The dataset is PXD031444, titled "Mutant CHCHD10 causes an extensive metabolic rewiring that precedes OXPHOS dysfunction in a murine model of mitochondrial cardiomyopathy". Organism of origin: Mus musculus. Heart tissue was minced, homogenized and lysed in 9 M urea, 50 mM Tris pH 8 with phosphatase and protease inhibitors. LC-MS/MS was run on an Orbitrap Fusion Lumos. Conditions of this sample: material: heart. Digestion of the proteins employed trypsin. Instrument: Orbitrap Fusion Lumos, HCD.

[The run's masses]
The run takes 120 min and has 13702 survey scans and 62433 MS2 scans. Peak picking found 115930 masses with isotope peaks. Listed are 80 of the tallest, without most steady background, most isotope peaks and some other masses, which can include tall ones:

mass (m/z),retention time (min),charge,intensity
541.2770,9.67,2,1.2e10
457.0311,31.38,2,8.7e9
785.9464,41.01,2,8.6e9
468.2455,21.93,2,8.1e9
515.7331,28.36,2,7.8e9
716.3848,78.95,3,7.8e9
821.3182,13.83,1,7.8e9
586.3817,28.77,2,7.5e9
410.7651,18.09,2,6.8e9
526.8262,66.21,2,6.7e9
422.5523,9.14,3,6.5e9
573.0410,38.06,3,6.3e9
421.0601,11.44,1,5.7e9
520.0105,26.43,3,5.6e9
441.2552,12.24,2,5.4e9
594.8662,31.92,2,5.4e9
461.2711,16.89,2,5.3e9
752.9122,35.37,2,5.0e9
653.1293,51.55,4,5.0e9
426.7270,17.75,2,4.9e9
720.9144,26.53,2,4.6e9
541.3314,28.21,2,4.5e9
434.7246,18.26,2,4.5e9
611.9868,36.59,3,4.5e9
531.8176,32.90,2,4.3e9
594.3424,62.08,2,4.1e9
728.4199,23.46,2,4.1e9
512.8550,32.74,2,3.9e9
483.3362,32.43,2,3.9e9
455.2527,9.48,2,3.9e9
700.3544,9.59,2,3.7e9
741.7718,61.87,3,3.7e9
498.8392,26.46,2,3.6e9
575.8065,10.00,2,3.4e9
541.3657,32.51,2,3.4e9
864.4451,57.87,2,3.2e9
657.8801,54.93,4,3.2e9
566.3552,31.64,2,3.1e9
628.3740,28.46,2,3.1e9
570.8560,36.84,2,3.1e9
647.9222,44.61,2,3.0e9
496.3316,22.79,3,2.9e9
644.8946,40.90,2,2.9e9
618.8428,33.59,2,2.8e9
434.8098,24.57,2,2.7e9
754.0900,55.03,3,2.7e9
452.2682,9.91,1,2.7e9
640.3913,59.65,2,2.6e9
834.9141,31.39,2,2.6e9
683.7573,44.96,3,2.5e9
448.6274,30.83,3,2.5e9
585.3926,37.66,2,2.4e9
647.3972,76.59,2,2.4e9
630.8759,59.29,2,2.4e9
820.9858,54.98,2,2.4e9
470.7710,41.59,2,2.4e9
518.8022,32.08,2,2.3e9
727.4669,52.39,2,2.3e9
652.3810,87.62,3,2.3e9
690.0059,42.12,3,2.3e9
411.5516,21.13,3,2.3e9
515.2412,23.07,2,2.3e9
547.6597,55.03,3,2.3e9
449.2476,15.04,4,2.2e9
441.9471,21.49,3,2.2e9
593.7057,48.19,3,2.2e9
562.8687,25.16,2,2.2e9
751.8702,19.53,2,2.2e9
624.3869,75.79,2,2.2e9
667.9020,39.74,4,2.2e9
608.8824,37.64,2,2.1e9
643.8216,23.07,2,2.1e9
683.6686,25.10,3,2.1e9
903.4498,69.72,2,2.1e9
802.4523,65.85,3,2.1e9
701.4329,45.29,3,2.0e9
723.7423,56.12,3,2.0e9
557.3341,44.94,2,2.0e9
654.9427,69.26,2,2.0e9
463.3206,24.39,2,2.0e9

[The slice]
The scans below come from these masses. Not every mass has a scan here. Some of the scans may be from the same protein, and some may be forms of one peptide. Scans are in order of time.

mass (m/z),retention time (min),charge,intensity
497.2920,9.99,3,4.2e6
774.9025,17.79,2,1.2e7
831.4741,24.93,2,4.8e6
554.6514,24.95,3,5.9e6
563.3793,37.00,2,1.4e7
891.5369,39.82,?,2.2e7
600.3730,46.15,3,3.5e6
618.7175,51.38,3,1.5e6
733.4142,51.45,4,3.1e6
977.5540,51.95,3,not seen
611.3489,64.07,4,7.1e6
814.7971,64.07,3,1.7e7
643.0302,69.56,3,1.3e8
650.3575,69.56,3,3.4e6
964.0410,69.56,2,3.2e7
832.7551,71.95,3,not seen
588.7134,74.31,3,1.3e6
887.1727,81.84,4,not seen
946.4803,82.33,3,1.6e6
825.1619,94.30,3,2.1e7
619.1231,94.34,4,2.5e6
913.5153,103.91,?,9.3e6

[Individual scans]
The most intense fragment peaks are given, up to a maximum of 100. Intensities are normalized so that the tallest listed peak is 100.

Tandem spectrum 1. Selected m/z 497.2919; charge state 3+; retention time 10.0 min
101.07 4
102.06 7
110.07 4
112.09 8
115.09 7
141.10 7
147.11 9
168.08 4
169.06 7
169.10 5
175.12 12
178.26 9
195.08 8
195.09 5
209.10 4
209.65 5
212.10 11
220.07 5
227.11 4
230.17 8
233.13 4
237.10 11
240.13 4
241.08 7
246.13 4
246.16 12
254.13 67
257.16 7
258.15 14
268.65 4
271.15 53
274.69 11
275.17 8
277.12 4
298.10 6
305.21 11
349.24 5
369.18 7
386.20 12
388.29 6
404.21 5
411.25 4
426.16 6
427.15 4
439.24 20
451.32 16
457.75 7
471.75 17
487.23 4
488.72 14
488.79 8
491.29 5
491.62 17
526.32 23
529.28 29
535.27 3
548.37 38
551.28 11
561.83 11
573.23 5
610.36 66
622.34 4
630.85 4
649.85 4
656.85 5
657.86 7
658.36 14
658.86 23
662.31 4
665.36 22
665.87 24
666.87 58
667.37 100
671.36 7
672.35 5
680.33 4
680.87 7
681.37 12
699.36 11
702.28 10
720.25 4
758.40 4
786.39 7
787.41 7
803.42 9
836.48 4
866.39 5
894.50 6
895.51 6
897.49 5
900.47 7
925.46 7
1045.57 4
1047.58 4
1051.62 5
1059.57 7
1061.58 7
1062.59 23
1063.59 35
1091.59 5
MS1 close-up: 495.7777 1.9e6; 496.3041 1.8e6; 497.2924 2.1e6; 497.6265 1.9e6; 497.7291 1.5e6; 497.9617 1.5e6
Candidates: unidentified

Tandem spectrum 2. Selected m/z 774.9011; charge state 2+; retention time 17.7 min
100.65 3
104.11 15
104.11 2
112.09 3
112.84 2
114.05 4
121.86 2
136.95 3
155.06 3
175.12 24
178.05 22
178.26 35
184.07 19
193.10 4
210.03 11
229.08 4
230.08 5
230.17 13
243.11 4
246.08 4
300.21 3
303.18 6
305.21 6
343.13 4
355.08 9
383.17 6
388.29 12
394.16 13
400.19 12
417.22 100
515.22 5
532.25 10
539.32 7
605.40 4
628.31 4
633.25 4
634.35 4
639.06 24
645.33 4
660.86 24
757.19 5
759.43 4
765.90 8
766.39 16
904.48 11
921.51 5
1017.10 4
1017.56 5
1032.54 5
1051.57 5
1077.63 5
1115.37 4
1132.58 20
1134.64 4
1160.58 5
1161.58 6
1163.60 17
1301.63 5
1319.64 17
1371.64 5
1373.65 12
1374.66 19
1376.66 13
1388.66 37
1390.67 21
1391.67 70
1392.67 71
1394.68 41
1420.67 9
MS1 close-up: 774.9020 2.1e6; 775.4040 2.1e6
Candidates:
* (ac)-ADNEK(tmtpro)LDNQR, probability 0.99
From: Importin subunit alpha-3 (Kpna4, O35343)
Peak annotations:
immonium R-NH3: 112.09
b1: 114.05
y1: 175.12
b2: 229.08
y2: 303.18
intact tag: 305.21
b3: 343.13
y3-NH3: 400.19
y3: 417.22
y4-NH3: 515.22
y4: 532.25
y6++: 539.32
y5-NH3: 628.31
y5: 645.33
y8++: 660.86
p-H2O++: 765.90
p-NH3++: 766.39
b5: 904.48
b6: 1017.56
y6: 1077.63
b7: 1132.58

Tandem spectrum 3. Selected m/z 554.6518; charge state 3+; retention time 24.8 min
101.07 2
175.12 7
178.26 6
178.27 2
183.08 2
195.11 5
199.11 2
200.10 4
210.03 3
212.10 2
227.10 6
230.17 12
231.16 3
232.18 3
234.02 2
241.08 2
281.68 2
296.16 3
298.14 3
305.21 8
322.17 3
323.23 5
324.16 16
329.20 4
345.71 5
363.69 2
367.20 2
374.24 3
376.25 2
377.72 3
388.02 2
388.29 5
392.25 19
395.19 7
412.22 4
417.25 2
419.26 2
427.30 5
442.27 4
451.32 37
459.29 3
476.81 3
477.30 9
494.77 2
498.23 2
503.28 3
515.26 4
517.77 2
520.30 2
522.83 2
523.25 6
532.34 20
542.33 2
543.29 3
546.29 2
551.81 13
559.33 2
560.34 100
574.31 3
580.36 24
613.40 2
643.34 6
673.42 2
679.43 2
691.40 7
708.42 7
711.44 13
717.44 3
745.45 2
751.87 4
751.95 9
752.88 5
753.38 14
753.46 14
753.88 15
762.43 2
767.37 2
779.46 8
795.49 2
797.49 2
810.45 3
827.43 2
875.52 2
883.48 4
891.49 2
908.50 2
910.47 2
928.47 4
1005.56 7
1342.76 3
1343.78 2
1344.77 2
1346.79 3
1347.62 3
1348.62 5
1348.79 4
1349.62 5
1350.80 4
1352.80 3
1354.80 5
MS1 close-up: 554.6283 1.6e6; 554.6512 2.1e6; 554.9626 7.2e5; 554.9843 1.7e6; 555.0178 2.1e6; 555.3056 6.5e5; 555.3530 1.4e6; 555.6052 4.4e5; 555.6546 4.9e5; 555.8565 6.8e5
Candidates:
* (tmtpro)-SPAPPEAQEK(tmtpro), probability 0.99
From: Cytochrome c oxidase copper chaperone (Cox17, P56394)
Peak annotations:
immonium Q: 101.07
PP internal: 195.11
PE-CO internal: 199.11
AQ internal: 200.10
PE internal: 227.10
y2-H2O++: 281.68
PEA internal: 298.14
intact tag: 305.21
PPE internal: 324.16
y3-H2O++: 345.71
b1: 392.25
APPE internal: 395.19
y1: 451.32
y6-NH3++: 494.77
y6++: 503.28
PPEAQ internal: 523.25
a3: 532.34
b3-H2O: 542.33
y7-NH3++: 543.29
y7++: 551.81
b3: 560.34
y2: 580.36
y3-NH3: 691.40
y3: 708.42
y4-NH3: 762.43
y4: 779.46
b6: 883.48
y5: 908.50
y6: 1005.56

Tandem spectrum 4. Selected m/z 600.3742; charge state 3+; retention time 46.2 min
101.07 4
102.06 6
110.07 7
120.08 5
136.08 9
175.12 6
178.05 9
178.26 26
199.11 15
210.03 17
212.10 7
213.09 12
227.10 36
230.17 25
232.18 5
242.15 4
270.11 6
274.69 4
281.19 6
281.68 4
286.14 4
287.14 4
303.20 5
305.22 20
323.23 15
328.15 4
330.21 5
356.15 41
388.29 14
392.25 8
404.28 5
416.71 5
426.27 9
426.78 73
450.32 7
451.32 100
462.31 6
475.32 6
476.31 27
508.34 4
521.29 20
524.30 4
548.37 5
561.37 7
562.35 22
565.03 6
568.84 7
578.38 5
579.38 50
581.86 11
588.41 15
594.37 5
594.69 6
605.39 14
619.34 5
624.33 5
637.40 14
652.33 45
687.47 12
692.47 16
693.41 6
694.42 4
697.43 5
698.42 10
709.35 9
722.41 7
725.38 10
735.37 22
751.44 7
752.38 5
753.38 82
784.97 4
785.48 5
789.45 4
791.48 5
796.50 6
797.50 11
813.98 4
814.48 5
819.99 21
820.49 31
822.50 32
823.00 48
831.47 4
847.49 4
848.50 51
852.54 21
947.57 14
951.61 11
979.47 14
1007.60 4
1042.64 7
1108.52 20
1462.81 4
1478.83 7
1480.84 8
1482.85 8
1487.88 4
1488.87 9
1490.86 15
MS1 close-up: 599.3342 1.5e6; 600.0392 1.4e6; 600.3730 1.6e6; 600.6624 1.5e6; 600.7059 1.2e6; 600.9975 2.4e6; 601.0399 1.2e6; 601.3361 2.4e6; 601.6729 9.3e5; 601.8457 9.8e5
Candidates:
* (tmtpro)-K(tmtpro)DVPNWK(tmtpro), probability 0.95
From: NADH dehydrogenase [ubiquinone] 1 alpha subcomplex subunit 13 (Ndufa13, Q9ERS2)
Peak annotations:
intact tag: 305.22
b2++: 426.78
y1: 451.32
b3++: 476.31
b5++: 581.86
p-H2O+++: 594.37
p-NH3+++: 594.69
y2: 637.40
y3: 751.44
y4-NH3: 831.47
y4: 848.50
b2: 852.54
y5: 947.57
b3: 951.61

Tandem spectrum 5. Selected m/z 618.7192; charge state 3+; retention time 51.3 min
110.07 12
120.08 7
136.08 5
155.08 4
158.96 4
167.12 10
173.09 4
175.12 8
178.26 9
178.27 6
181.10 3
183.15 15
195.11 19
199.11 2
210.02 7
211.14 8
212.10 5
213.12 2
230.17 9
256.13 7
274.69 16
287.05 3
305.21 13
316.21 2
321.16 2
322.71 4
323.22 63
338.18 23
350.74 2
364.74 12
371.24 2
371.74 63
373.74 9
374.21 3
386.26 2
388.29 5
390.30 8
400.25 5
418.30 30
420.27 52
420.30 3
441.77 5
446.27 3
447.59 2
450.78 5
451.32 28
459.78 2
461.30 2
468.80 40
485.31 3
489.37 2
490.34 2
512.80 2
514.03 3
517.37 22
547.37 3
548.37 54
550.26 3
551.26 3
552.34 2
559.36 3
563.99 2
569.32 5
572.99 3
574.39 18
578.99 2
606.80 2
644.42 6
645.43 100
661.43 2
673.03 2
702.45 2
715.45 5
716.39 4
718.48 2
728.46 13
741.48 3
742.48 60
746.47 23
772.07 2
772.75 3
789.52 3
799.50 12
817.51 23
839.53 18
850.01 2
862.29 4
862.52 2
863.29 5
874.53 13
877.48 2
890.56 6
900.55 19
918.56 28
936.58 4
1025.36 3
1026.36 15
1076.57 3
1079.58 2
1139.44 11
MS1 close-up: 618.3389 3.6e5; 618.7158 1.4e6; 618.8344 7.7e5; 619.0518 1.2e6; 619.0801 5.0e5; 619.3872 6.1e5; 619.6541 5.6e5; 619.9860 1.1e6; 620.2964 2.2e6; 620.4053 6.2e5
Candidates:
* (tmtpro)-LVGATATPPPPPK(tmtpro), probability 0.99
From: UAP56-interacting factor (Fyttd1, Q91Z49)
Peak annotations:
AT-H2O internal: 155.08
PP-CO internal: 167.12
AT internal: 173.09
TP-H2O internal: 181.10
PP internal: 195.11
TP internal: 199.11
y2++: 274.69
intact tag: 305.21
y3++: 323.22
y4++: 371.74
a1: 390.30
b1: 418.30
y5++: 420.27
y1: 451.32
y6++: 468.80
a2: 489.37
b2: 517.37
y2: 548.37
b3: 574.39
b4: 645.43
a5: 718.48
b5-H2O: 728.46
y4: 742.48
b5: 746.47
a6: 789.52
b6-H2O: 799.50
b6: 817.51
y5: 839.53
a7: 890.56
b7-H2O: 900.55
b7: 918.56
y6: 936.58

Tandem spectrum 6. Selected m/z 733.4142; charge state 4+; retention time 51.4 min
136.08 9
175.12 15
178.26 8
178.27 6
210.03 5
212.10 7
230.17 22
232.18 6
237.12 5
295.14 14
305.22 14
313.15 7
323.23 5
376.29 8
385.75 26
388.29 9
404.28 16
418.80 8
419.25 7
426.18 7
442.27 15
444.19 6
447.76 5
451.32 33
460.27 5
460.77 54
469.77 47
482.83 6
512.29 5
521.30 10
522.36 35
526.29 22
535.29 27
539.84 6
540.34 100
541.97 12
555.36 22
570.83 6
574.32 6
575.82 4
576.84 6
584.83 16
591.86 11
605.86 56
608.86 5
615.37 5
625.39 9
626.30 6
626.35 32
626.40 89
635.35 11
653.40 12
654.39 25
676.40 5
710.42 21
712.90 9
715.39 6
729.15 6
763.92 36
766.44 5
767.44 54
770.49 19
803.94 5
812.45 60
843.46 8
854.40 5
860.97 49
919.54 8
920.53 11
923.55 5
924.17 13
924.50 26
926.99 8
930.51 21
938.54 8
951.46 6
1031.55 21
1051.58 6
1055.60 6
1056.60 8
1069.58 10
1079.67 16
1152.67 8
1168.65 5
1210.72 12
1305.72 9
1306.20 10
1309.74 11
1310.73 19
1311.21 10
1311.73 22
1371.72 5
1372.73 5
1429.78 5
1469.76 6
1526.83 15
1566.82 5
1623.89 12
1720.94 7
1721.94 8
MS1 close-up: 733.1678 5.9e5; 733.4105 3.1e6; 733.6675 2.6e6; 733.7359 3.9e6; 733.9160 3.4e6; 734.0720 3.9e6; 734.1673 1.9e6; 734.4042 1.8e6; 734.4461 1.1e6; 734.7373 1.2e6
Candidates:
* (tmtpro)-VK(tmtpro)QDMPPPGGYGPIDYK(tmtpro)R, probability 0.99
From: NADH dehydrogenase [ubiquinone] 1 alpha subcomplex subunit 13 (Ndufa13, Q9ERS2)
Peak annotations:
immonium Y: 136.08
y1: 175.12
PGG internal: 212.10
intact tag: 305.22
a1: 376.29
y3++: 385.75
b1: 404.28
b2++: 418.80
b3++: 482.83
b4++: 540.34
y12+++: 541.97
y13+++: 574.32
y7++: 576.84
b5++: 605.86
b6++: 654.39
K(tmtpro)QD internal: 676.40
y10++: 715.39
y11++: 763.92
y3: 770.49
y12-NH3++: 803.94
y12++: 812.45
y13++: 860.97
b4: 1079.67
y7: 1152.67
b5: 1210.72
y10: 1429.78
y11: 1526.83
y12: 1623.89
y13: 1720.94
y13 isotope: 1721.94

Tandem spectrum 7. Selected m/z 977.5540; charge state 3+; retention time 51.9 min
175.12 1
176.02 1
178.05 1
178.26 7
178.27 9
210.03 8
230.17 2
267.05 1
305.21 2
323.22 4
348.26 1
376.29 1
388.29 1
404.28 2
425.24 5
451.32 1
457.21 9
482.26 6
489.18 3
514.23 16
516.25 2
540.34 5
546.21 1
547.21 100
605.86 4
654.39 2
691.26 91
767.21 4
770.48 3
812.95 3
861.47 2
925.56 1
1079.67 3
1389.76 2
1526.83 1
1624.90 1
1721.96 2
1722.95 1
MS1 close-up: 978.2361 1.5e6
Same neutral mass as scan 6, at another charge. The peaks in common include scan 6's b1, b4, b4++, b5++, b6++, y1, y3 and y11.
Candidates:
* (tmtpro)-VK(tmtpro)QDMPPPGGYGPIDYK(tmtpro)R, probability 0.90
From: NADH dehydrogenase [ubiquinone] 1 alpha subcomplex subunit 13 (Ndufa13, Q9ERS2)
Peak annotations:
y1: 175.12
intact tag: 305.21
a1: 376.29
b1: 404.28
b4++: 540.34
b5++: 605.86
b6++: 654.39
y3: 770.48
b4: 1079.67
y11: 1526.83

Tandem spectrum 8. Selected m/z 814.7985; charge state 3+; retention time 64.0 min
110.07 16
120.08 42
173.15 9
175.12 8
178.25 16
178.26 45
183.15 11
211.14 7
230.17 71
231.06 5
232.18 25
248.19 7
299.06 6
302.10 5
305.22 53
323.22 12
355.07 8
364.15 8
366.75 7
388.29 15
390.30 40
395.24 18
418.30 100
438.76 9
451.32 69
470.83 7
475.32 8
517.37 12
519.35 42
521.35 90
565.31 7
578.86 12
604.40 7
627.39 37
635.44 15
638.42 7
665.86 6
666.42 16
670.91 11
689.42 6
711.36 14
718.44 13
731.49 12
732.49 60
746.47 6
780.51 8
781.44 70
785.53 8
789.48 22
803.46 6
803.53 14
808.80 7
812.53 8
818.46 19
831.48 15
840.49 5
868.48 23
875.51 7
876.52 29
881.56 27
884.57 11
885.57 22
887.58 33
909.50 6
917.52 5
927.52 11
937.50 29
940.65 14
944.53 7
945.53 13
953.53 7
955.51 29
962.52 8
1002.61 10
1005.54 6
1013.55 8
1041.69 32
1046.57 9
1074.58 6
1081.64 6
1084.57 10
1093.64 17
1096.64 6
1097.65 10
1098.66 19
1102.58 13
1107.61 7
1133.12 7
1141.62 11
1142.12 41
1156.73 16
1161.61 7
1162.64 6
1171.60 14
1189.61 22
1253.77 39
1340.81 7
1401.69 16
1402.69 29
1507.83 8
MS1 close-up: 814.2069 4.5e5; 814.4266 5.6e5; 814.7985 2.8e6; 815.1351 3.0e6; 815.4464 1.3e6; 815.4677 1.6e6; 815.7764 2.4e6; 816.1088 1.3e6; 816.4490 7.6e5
Candidates:
* (tmtpro)-LTFDSSFSPN(deam)TGK(tmtpro)K(tmtpro), probability 0.99
From: Non-selective voltage-gated ion channel VDAC1 (Vdac1, Q60932)
Peak annotations:
immonium F: 120.08
intact tag: 305.22
TFD internal: 364.15
a1: 390.30
b1: 418.30
y1: 451.32
y3++: 470.83
b2: 519.35
y4++: 521.35
y5++: 578.86
y6++: 627.39
a3: 638.42
b3: 666.42
y7++: 670.91
b4: 781.44
PN(deam)TGK(tmtpro) internal: 803.46
p-H2O+++: 808.80
y10++: 831.48
a5: 840.49
b5: 868.48
b6-H2O: 937.50
y3: 940.65
b6: 955.51
y12++: 962.52
y4: 1041.69
a7: 1074.58
b7-H2O: 1084.57
b7: 1102.58
y5: 1156.73
a8: 1161.61
b8-H2O: 1171.60
b8: 1189.61
y6: 1253.77
y7: 1340.81
b10: 1401.69

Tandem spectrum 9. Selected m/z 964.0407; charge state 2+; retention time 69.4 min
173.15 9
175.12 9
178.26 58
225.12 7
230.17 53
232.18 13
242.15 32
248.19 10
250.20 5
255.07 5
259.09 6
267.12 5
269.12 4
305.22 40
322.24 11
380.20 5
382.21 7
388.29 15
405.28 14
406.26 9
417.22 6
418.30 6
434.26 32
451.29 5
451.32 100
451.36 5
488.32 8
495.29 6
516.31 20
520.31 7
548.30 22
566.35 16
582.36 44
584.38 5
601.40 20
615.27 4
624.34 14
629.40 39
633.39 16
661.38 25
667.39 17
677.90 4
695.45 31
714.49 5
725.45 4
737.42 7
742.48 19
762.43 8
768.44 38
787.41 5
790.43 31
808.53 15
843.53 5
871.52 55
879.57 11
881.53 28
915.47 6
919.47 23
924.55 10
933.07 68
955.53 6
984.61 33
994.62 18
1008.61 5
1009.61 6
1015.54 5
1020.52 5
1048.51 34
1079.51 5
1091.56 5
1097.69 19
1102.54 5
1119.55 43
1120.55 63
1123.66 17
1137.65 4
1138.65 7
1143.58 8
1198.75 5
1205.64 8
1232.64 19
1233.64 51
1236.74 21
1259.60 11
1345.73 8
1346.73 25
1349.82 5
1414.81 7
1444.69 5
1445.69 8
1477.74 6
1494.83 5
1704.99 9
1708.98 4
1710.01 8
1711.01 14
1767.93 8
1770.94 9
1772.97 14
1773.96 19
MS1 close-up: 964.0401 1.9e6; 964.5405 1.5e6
Candidates:
* (tmtpro)-ENLEEEAIIMK(tmtpro), probability 0.99
From: NADH dehydrogenase [ubiquinone] 1 alpha subcomplex subunit 13 (Ndufa13, Q9ERS2)
Peak annotations:
intact tag: 305.22
a1: 406.26
b1: 434.26
y1: 451.32
a2: 520.31
b2: 548.30
y2: 582.36
a3: 633.39
b3: 661.38
y3: 695.45
a4: 762.43
b4: 790.43
y4: 808.53
y5: 879.57
b5: 919.47
p-NH3++: 955.53
y6: 1008.61
y6 isotope: 1009.61
a6: 1020.52
b6: 1048.51
a7: 1091.56
b7: 1119.55
y7: 1137.65
b8: 1232.64
b9: 1345.73

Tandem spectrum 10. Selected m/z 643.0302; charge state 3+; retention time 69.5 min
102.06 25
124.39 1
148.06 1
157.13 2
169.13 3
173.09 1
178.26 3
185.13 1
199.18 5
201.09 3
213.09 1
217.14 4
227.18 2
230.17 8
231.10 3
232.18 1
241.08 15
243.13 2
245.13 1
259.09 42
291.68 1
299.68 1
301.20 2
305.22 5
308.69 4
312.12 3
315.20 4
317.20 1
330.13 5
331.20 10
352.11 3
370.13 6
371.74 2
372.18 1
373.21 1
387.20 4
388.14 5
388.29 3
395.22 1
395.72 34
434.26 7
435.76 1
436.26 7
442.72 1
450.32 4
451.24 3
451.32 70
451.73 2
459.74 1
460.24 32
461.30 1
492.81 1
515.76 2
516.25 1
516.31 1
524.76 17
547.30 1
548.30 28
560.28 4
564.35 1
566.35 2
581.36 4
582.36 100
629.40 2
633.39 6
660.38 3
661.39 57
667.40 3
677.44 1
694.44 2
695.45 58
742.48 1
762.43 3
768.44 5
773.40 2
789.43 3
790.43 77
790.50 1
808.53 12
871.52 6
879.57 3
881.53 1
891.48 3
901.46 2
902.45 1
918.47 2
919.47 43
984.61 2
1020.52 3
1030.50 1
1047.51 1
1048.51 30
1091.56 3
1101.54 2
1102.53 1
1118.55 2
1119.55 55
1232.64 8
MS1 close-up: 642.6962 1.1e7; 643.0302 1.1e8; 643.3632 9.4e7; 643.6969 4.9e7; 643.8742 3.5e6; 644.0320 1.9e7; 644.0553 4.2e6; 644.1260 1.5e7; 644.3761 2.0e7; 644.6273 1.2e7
Same neutral mass as scan 9, in a different charge state and at about the same time. Shared peaks include that scan's b6, b7, b8, y1, y2, y3, y4 and y5.
Candidates:
* (tmtpro)-ENLEEEAIIMK(tmtpro), probability 0.99
From: NADH dehydrogenase [ubiquinone] 1 alpha subcomplex subunit 13 (Ndufa13, Q9ERS2)
Peak annotations:
immonium E: 102.06
AI-CO internal: 157.13
EA-CO internal: 173.09
AI internal: 185.13
II-CO internal: 199.18
EA internal: 201.09
IM-CO internal: 217.14
II internal: 227.18
EE-CO internal: 231.10
EE-H2O internal: 241.08
LE internal: 243.13
IM internal: 245.13
EE internal: 259.09
y2++: 291.68
intact tag: 305.22
EEA-H2O internal: 312.12
EEA internal: 330.13
EEE-H2O internal: 370.13
LEE internal: 372.18
EEE internal: 388.14
b1: 434.26
y1: 451.32
b2: 548.30
y2-H2O: 564.35
y2: 582.36
a3: 633.39
b3: 661.39
y3-H2O: 677.44
y3: 695.45
a4: 762.43
b4-NH3: 773.40
b4: 790.43
y4: 808.53
y5: 879.57
a5: 891.48
b5-H2O: 901.46
b5-NH3: 902.45
b5: 919.47
a6: 1020.52
b6-H2O: 1030.50
b6: 1048.51
a7: 1091.56
b7-H2O: 1101.54
b7-NH3: 1102.53
b7: 1119.55
b8: 1232.64

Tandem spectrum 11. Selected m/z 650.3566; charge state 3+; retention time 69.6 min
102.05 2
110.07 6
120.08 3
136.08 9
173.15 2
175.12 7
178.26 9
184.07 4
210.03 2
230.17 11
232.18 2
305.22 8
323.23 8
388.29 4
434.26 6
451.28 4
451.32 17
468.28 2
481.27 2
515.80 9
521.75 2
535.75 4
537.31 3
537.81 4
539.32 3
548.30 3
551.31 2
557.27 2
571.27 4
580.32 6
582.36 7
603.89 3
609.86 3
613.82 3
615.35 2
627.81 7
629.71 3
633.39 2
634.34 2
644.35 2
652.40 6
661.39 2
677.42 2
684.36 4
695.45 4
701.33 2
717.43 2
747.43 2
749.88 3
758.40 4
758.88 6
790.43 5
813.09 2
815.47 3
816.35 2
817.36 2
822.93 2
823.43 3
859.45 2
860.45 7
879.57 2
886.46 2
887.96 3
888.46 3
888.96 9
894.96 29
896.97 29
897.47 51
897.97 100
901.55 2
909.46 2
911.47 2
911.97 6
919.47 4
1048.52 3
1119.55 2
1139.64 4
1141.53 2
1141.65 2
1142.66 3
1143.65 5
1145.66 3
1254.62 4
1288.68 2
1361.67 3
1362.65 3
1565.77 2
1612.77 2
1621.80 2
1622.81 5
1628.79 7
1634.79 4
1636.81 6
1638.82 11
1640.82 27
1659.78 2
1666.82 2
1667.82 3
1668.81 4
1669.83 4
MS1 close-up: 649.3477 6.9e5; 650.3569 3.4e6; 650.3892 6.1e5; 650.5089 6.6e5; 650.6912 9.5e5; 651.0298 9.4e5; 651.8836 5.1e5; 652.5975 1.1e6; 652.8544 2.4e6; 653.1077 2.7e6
Candidates: not identified

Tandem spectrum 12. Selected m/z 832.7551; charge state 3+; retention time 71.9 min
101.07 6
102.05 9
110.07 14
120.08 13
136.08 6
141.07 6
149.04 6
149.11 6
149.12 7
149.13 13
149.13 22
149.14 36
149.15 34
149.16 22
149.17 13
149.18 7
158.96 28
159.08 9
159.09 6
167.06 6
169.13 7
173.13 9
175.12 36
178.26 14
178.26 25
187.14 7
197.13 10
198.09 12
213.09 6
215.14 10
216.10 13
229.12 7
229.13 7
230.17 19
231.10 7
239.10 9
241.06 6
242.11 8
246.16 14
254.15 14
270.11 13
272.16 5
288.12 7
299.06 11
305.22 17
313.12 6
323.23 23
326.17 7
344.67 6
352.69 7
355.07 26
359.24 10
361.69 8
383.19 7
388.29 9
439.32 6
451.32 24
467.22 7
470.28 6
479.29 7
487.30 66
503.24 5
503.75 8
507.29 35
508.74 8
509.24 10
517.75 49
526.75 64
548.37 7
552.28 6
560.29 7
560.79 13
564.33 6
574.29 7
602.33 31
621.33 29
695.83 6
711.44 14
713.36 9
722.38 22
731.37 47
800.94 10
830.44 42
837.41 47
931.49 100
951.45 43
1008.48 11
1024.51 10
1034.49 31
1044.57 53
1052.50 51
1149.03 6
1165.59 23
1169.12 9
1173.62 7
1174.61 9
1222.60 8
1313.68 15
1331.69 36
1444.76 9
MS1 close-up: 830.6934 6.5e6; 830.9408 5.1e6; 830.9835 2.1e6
Candidates:
* (tmtpro)-W(ox)NTDNTLGTEITVEDQLAR, probability 0.90
From: Non-selective voltage-gated ion channel VDAC1 (Vdac1, Q60932)
Peak annotations:
immonium Q: 101.07
immonium E: 102.05
GT-H2O internal: 141.07
GT internal: 159.08
immonium W: 159.09
y1: 175.12
TL-CO internal: 187.14
TL-H2O internal: 197.13
NT-H2O internal: 198.09
TE-H2O internal: 213.09
TL internal: 215.14
NT internal: 216.10
VE internal: 229.12
y2-NH3: 229.13
TE internal: 231.10
y2: 246.16
TLG-H2O internal: 254.15
GTE-H2O internal: 270.11
TLG internal: 272.16
GTE internal: 288.12
intact tag: 305.22
y3: 359.24
y4-NH3: 470.28
a1: 479.29
y4: 487.30
b1: 507.29
y5: 602.33
b2: 621.33
y6-H2O: 713.36
b3: 722.38
y6: 731.37
y7: 830.44
b4: 837.41
y8: 931.49
b5: 951.45
b6-H2O: 1034.49
y9: 1044.57
b6: 1052.50
b7: 1165.59
y10: 1173.62
y10 isotope: 1174.61
b8: 1222.60
y12-H2O: 1313.68
y12: 1331.69
y13: 1444.76

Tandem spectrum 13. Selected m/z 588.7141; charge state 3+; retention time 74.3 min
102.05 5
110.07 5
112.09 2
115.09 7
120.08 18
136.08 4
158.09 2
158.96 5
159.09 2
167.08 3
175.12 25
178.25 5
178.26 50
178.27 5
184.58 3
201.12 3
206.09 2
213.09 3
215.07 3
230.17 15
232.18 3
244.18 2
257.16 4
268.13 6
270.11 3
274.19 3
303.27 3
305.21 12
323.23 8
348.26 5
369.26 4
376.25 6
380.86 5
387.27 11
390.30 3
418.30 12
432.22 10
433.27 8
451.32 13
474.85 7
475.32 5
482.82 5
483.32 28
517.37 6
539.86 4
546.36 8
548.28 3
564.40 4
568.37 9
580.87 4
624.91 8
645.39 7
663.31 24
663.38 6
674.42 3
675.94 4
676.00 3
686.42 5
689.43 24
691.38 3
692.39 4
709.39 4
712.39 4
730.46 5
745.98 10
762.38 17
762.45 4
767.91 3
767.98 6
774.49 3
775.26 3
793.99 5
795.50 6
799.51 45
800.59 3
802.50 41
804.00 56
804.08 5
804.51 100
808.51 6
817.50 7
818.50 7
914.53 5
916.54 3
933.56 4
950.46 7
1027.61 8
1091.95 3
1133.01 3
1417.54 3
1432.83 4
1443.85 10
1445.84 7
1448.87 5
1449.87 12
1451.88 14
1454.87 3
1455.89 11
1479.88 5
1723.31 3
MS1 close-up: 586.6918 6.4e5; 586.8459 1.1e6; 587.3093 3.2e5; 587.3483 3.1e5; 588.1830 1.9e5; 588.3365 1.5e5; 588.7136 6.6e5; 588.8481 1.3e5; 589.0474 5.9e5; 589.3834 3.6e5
Candidates:
* (tmtpro)-K(tmtpro)LDIGLELVR, probability 0.99
From: Tudor and KH domain-containing protein (Tdrkh, Q80VL1)
Peak annotations:
immonium E: 102.05
immonium R-NH3: 112.09
y1-NH3: 158.09
y1: 175.12
y2-NH3: 257.16
y2: 274.19
intact tag: 305.21
b1++: 369.26
y3: 387.27
b3++: 483.32
b4++: 539.86
b5++: 568.37
b6++: 624.91
y6: 686.42
b7++: 689.43
b8++: 745.98
y7: 799.51
y8: 914.53
y9: 1027.61

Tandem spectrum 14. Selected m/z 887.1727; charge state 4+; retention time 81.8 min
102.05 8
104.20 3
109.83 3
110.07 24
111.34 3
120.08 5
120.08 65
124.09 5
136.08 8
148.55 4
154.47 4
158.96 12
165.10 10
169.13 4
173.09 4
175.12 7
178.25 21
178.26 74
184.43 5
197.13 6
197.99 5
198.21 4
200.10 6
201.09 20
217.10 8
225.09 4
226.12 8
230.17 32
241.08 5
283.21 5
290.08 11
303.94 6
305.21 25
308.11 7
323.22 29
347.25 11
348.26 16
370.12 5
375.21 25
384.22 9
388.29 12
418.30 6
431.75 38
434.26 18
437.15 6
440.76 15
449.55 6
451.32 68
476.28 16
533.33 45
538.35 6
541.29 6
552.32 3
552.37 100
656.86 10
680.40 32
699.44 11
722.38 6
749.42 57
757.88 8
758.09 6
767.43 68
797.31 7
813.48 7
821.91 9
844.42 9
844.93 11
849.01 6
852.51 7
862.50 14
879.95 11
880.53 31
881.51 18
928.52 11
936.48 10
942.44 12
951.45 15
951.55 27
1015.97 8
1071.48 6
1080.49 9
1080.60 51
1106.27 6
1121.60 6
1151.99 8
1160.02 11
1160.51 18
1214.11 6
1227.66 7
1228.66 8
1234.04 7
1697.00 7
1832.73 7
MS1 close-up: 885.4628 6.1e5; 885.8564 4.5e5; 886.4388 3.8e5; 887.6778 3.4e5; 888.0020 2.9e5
Candidates:
* (tmtpro)-EVFSLAEFC(cam)EEEEEERQGDDNFTK(tmtpro), probability 0.99
From: Protein FAM114A2 (Fam114a2, Q8VE88)
Peak annotations:
immonium E: 102.05
immonium F: 120.08
AE-CO internal: 173.09
AE internal: 201.09
C(cam)E internal: 290.08
intact tag: 305.21
FC(cam) internal: 308.11
b1: 434.26
EFC(cam) internal: 437.15
y1: 451.32
b2: 533.33
y2: 552.37
b3: 680.40
y3: 699.44
b4-H2O: 749.42
b4: 767.43
y4: 813.48
y11++: 821.91
a5: 852.51
b5-H2O: 862.50
b5: 880.53
y5: 928.52
y13-NH3++: 942.44
b6: 951.55
y15-NH3++: 1071.48
b7: 1080.60
y16++: 1160.02
y16++ isotope: 1160.51
b8: 1227.66
b8 isotope: 1228.66

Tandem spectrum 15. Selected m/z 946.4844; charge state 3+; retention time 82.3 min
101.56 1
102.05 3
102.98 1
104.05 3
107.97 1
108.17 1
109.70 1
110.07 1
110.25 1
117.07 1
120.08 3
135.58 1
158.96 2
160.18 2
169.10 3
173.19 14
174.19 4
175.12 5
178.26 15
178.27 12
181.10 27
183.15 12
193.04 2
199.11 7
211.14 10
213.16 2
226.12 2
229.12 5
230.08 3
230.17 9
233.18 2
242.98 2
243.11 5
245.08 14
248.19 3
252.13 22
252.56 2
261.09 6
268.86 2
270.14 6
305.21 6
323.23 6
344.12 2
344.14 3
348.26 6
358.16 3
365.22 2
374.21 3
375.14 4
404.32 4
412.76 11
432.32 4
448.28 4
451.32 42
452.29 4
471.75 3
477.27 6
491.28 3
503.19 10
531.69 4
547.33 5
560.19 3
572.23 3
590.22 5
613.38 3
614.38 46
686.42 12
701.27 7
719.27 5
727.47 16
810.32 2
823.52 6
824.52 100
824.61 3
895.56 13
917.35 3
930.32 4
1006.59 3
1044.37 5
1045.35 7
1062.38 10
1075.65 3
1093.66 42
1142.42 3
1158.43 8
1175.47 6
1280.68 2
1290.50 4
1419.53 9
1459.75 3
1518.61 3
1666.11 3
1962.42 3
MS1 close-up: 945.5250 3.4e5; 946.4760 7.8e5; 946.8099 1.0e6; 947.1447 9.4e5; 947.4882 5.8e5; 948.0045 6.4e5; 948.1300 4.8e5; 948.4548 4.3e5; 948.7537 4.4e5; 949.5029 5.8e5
Candidates:
* MENQSENNDIDEVIIPTAPLYK(tmtpro), probability 0.99
From: Tumor susceptibility gene 101 protein (Tsg101, Q61187)
Peak annotations:
immonium E: 102.05
immonium M: 104.05
AP internal: 169.10
PT-H2O internal: 181.10
IP-CO internal: 183.15
PT internal: 199.11
IP internal: 211.14
VI internal: 213.16
DI internal: 229.12
ND internal: 230.08
NQ internal: 243.11
DE internal: 245.08
PTA-H2O internal: 252.13
b2: 261.09
PTA internal: 270.14
intact tag: 305.21
NND internal: 344.12
DID internal: 344.14
IDE internal: 358.16
PLY internal: 374.21
b3: 375.14
y4++: 412.76
y5++: 448.28
y1: 451.32
b4: 503.19
y7++: 547.33
b5: 590.22
y2: 614.38
b6: 719.27
y3: 727.47
y4: 824.52
y5: 895.56
b8-NH3: 930.32
b9-H2O: 1044.37
b9-NH3: 1045.35
b9: 1062.38
y7-H2O: 1075.65
y7: 1093.66
b10-NH3: 1158.43
b10: 1175.47
b11: 1290.50
b12: 1419.53
b13: 1518.61

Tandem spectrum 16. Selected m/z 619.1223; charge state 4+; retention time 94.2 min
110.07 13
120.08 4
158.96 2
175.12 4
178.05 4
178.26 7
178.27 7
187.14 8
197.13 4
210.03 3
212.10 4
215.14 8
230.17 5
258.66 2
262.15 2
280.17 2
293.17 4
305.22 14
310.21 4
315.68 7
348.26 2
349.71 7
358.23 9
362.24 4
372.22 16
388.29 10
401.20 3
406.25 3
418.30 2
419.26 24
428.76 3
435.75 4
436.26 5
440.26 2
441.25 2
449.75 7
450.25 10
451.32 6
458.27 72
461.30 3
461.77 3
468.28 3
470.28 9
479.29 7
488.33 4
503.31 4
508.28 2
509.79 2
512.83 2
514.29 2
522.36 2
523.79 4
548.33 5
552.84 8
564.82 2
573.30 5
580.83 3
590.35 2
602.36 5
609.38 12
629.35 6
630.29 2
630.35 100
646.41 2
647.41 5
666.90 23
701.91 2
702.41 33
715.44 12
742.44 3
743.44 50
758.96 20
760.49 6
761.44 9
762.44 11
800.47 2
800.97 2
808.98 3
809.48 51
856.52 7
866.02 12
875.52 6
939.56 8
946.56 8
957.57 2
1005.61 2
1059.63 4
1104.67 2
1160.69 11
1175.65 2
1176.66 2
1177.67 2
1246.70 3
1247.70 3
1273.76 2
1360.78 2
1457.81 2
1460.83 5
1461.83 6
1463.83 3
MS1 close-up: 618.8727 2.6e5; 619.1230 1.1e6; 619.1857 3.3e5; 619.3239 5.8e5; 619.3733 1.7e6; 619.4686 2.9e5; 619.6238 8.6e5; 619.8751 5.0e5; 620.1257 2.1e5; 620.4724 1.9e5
Candidates:
* (tmtpro)-GGPNIITLADIVK(tmtpro)DPVSR, probability 0.99
From: Casein kinase II subunit alpha (Csnk2a1, Q60737)
Peak annotations:
y1: 175.12
IT-CO internal: 187.14
PV internal: 197.13
PN internal: 212.10
IT internal: 215.14
y2: 262.15
intact tag: 305.22
b1: 362.24
TLAD internal: 401.20
b2: 419.26
y4-H2O: 440.26
y4-NH3: 441.25
y4: 458.27
y6++: 503.31
K(tmtpro)D internal: 548.33
y7++: 552.84
y5: 573.30
a4: 602.36
y8++: 609.38
b4: 630.35
VK(tmtpro)D internal: 647.41
y9++: 666.90
y10++: 702.41
a5: 715.44
b5: 743.44
y11++: 758.96
DIVK(tmtpro) internal: 760.49
y12-H2O++: 800.47
y12-NH3++: 800.97
y12++: 809.48
b6: 856.52
y13++: 866.02
b7-H2O: 939.56
b7: 957.57
y6: 1005.61
y7: 1104.67

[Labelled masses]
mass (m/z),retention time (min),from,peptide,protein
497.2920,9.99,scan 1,unknown,-
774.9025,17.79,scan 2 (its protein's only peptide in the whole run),(ac)-ADNEK(tmtpro)LDNQR,Kpna4 (rests on one peptide)
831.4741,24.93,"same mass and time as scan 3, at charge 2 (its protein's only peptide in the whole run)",(tmtpro)-SPAPPEAQEK(tmtpro),Cox17 (rests on one peptide)
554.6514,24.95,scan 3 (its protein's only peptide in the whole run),(tmtpro)-SPAPPEAQEK(tmtpro),Cox17 (rests on one peptide)
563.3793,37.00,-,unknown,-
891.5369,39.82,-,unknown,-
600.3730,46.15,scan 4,(tmtpro)-K(tmtpro)DVPNWK(tmtpro),Ndufa13
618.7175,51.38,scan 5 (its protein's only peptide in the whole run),(tmtpro)-LVGATATPPPPPK(tmtpro),Fyttd1 (rests on one peptide)
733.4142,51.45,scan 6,(tmtpro)-VK(tmtpro)QDMPPPGGYGPIDYK(tmtpro)R,Ndufa13
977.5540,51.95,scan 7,(tmtpro)-VK(tmtpro)QDMPPPGGYGPIDYK(tmtpro)R,Ndufa13
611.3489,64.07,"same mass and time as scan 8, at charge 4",(tmtpro)-LTFDSSFSPN(deam)TGK(tmtpro)K(tmtpro),Vdac1
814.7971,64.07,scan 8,(tmtpro)-LTFDSSFSPN(deam)TGK(tmtpro)K(tmtpro),Vdac1
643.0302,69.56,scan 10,(tmtpro)-ENLEEEAIIMK(tmtpro),Ndufa13
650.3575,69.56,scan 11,unknown,-
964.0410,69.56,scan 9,(tmtpro)-ENLEEEAIIMK(tmtpro),Ndufa13
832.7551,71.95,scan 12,(tmtpro)-W(ox)NTDNTLGTEITVEDQLAR,Vdac1
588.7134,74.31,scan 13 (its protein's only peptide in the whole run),(tmtpro)-K(tmtpro)LDIGLELVR,Tdrkh (rests on one peptide)
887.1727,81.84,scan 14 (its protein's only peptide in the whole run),(tmtpro)-EVFSLAEFC(cam)EEEEEERQGDDNFTK(tmtpro),Fam114a2 (rests on one peptide)
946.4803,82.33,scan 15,MENQSENNDIDEVIIPTAPLYK(tmtpro),Tsg101
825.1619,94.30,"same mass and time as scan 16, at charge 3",(tmtpro)-GGPNIITLADIVK(tmtpro)DPVSR,Csnk2a1
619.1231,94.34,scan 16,(tmtpro)-GGPNIITLADIVK(tmtpro)DPVSR,Csnk2a1
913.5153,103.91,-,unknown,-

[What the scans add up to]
- Scans 4, 6, 7, 9 and 10: 3 peptides of NADH dehydrogenase [ubiquinone] 1 alpha subcomplex subunit 13 (Ndufa13, Q9ERS2). These scans cover residues 6-23 and 89-105 of its 144 residues.
- Scans 8 and 12: 2 peptides of Non-selective voltage-gated ion channel VDAC1 (Vdac1, Q60932). These scans cover residues 88-106 and 110-123 of its 296 residues.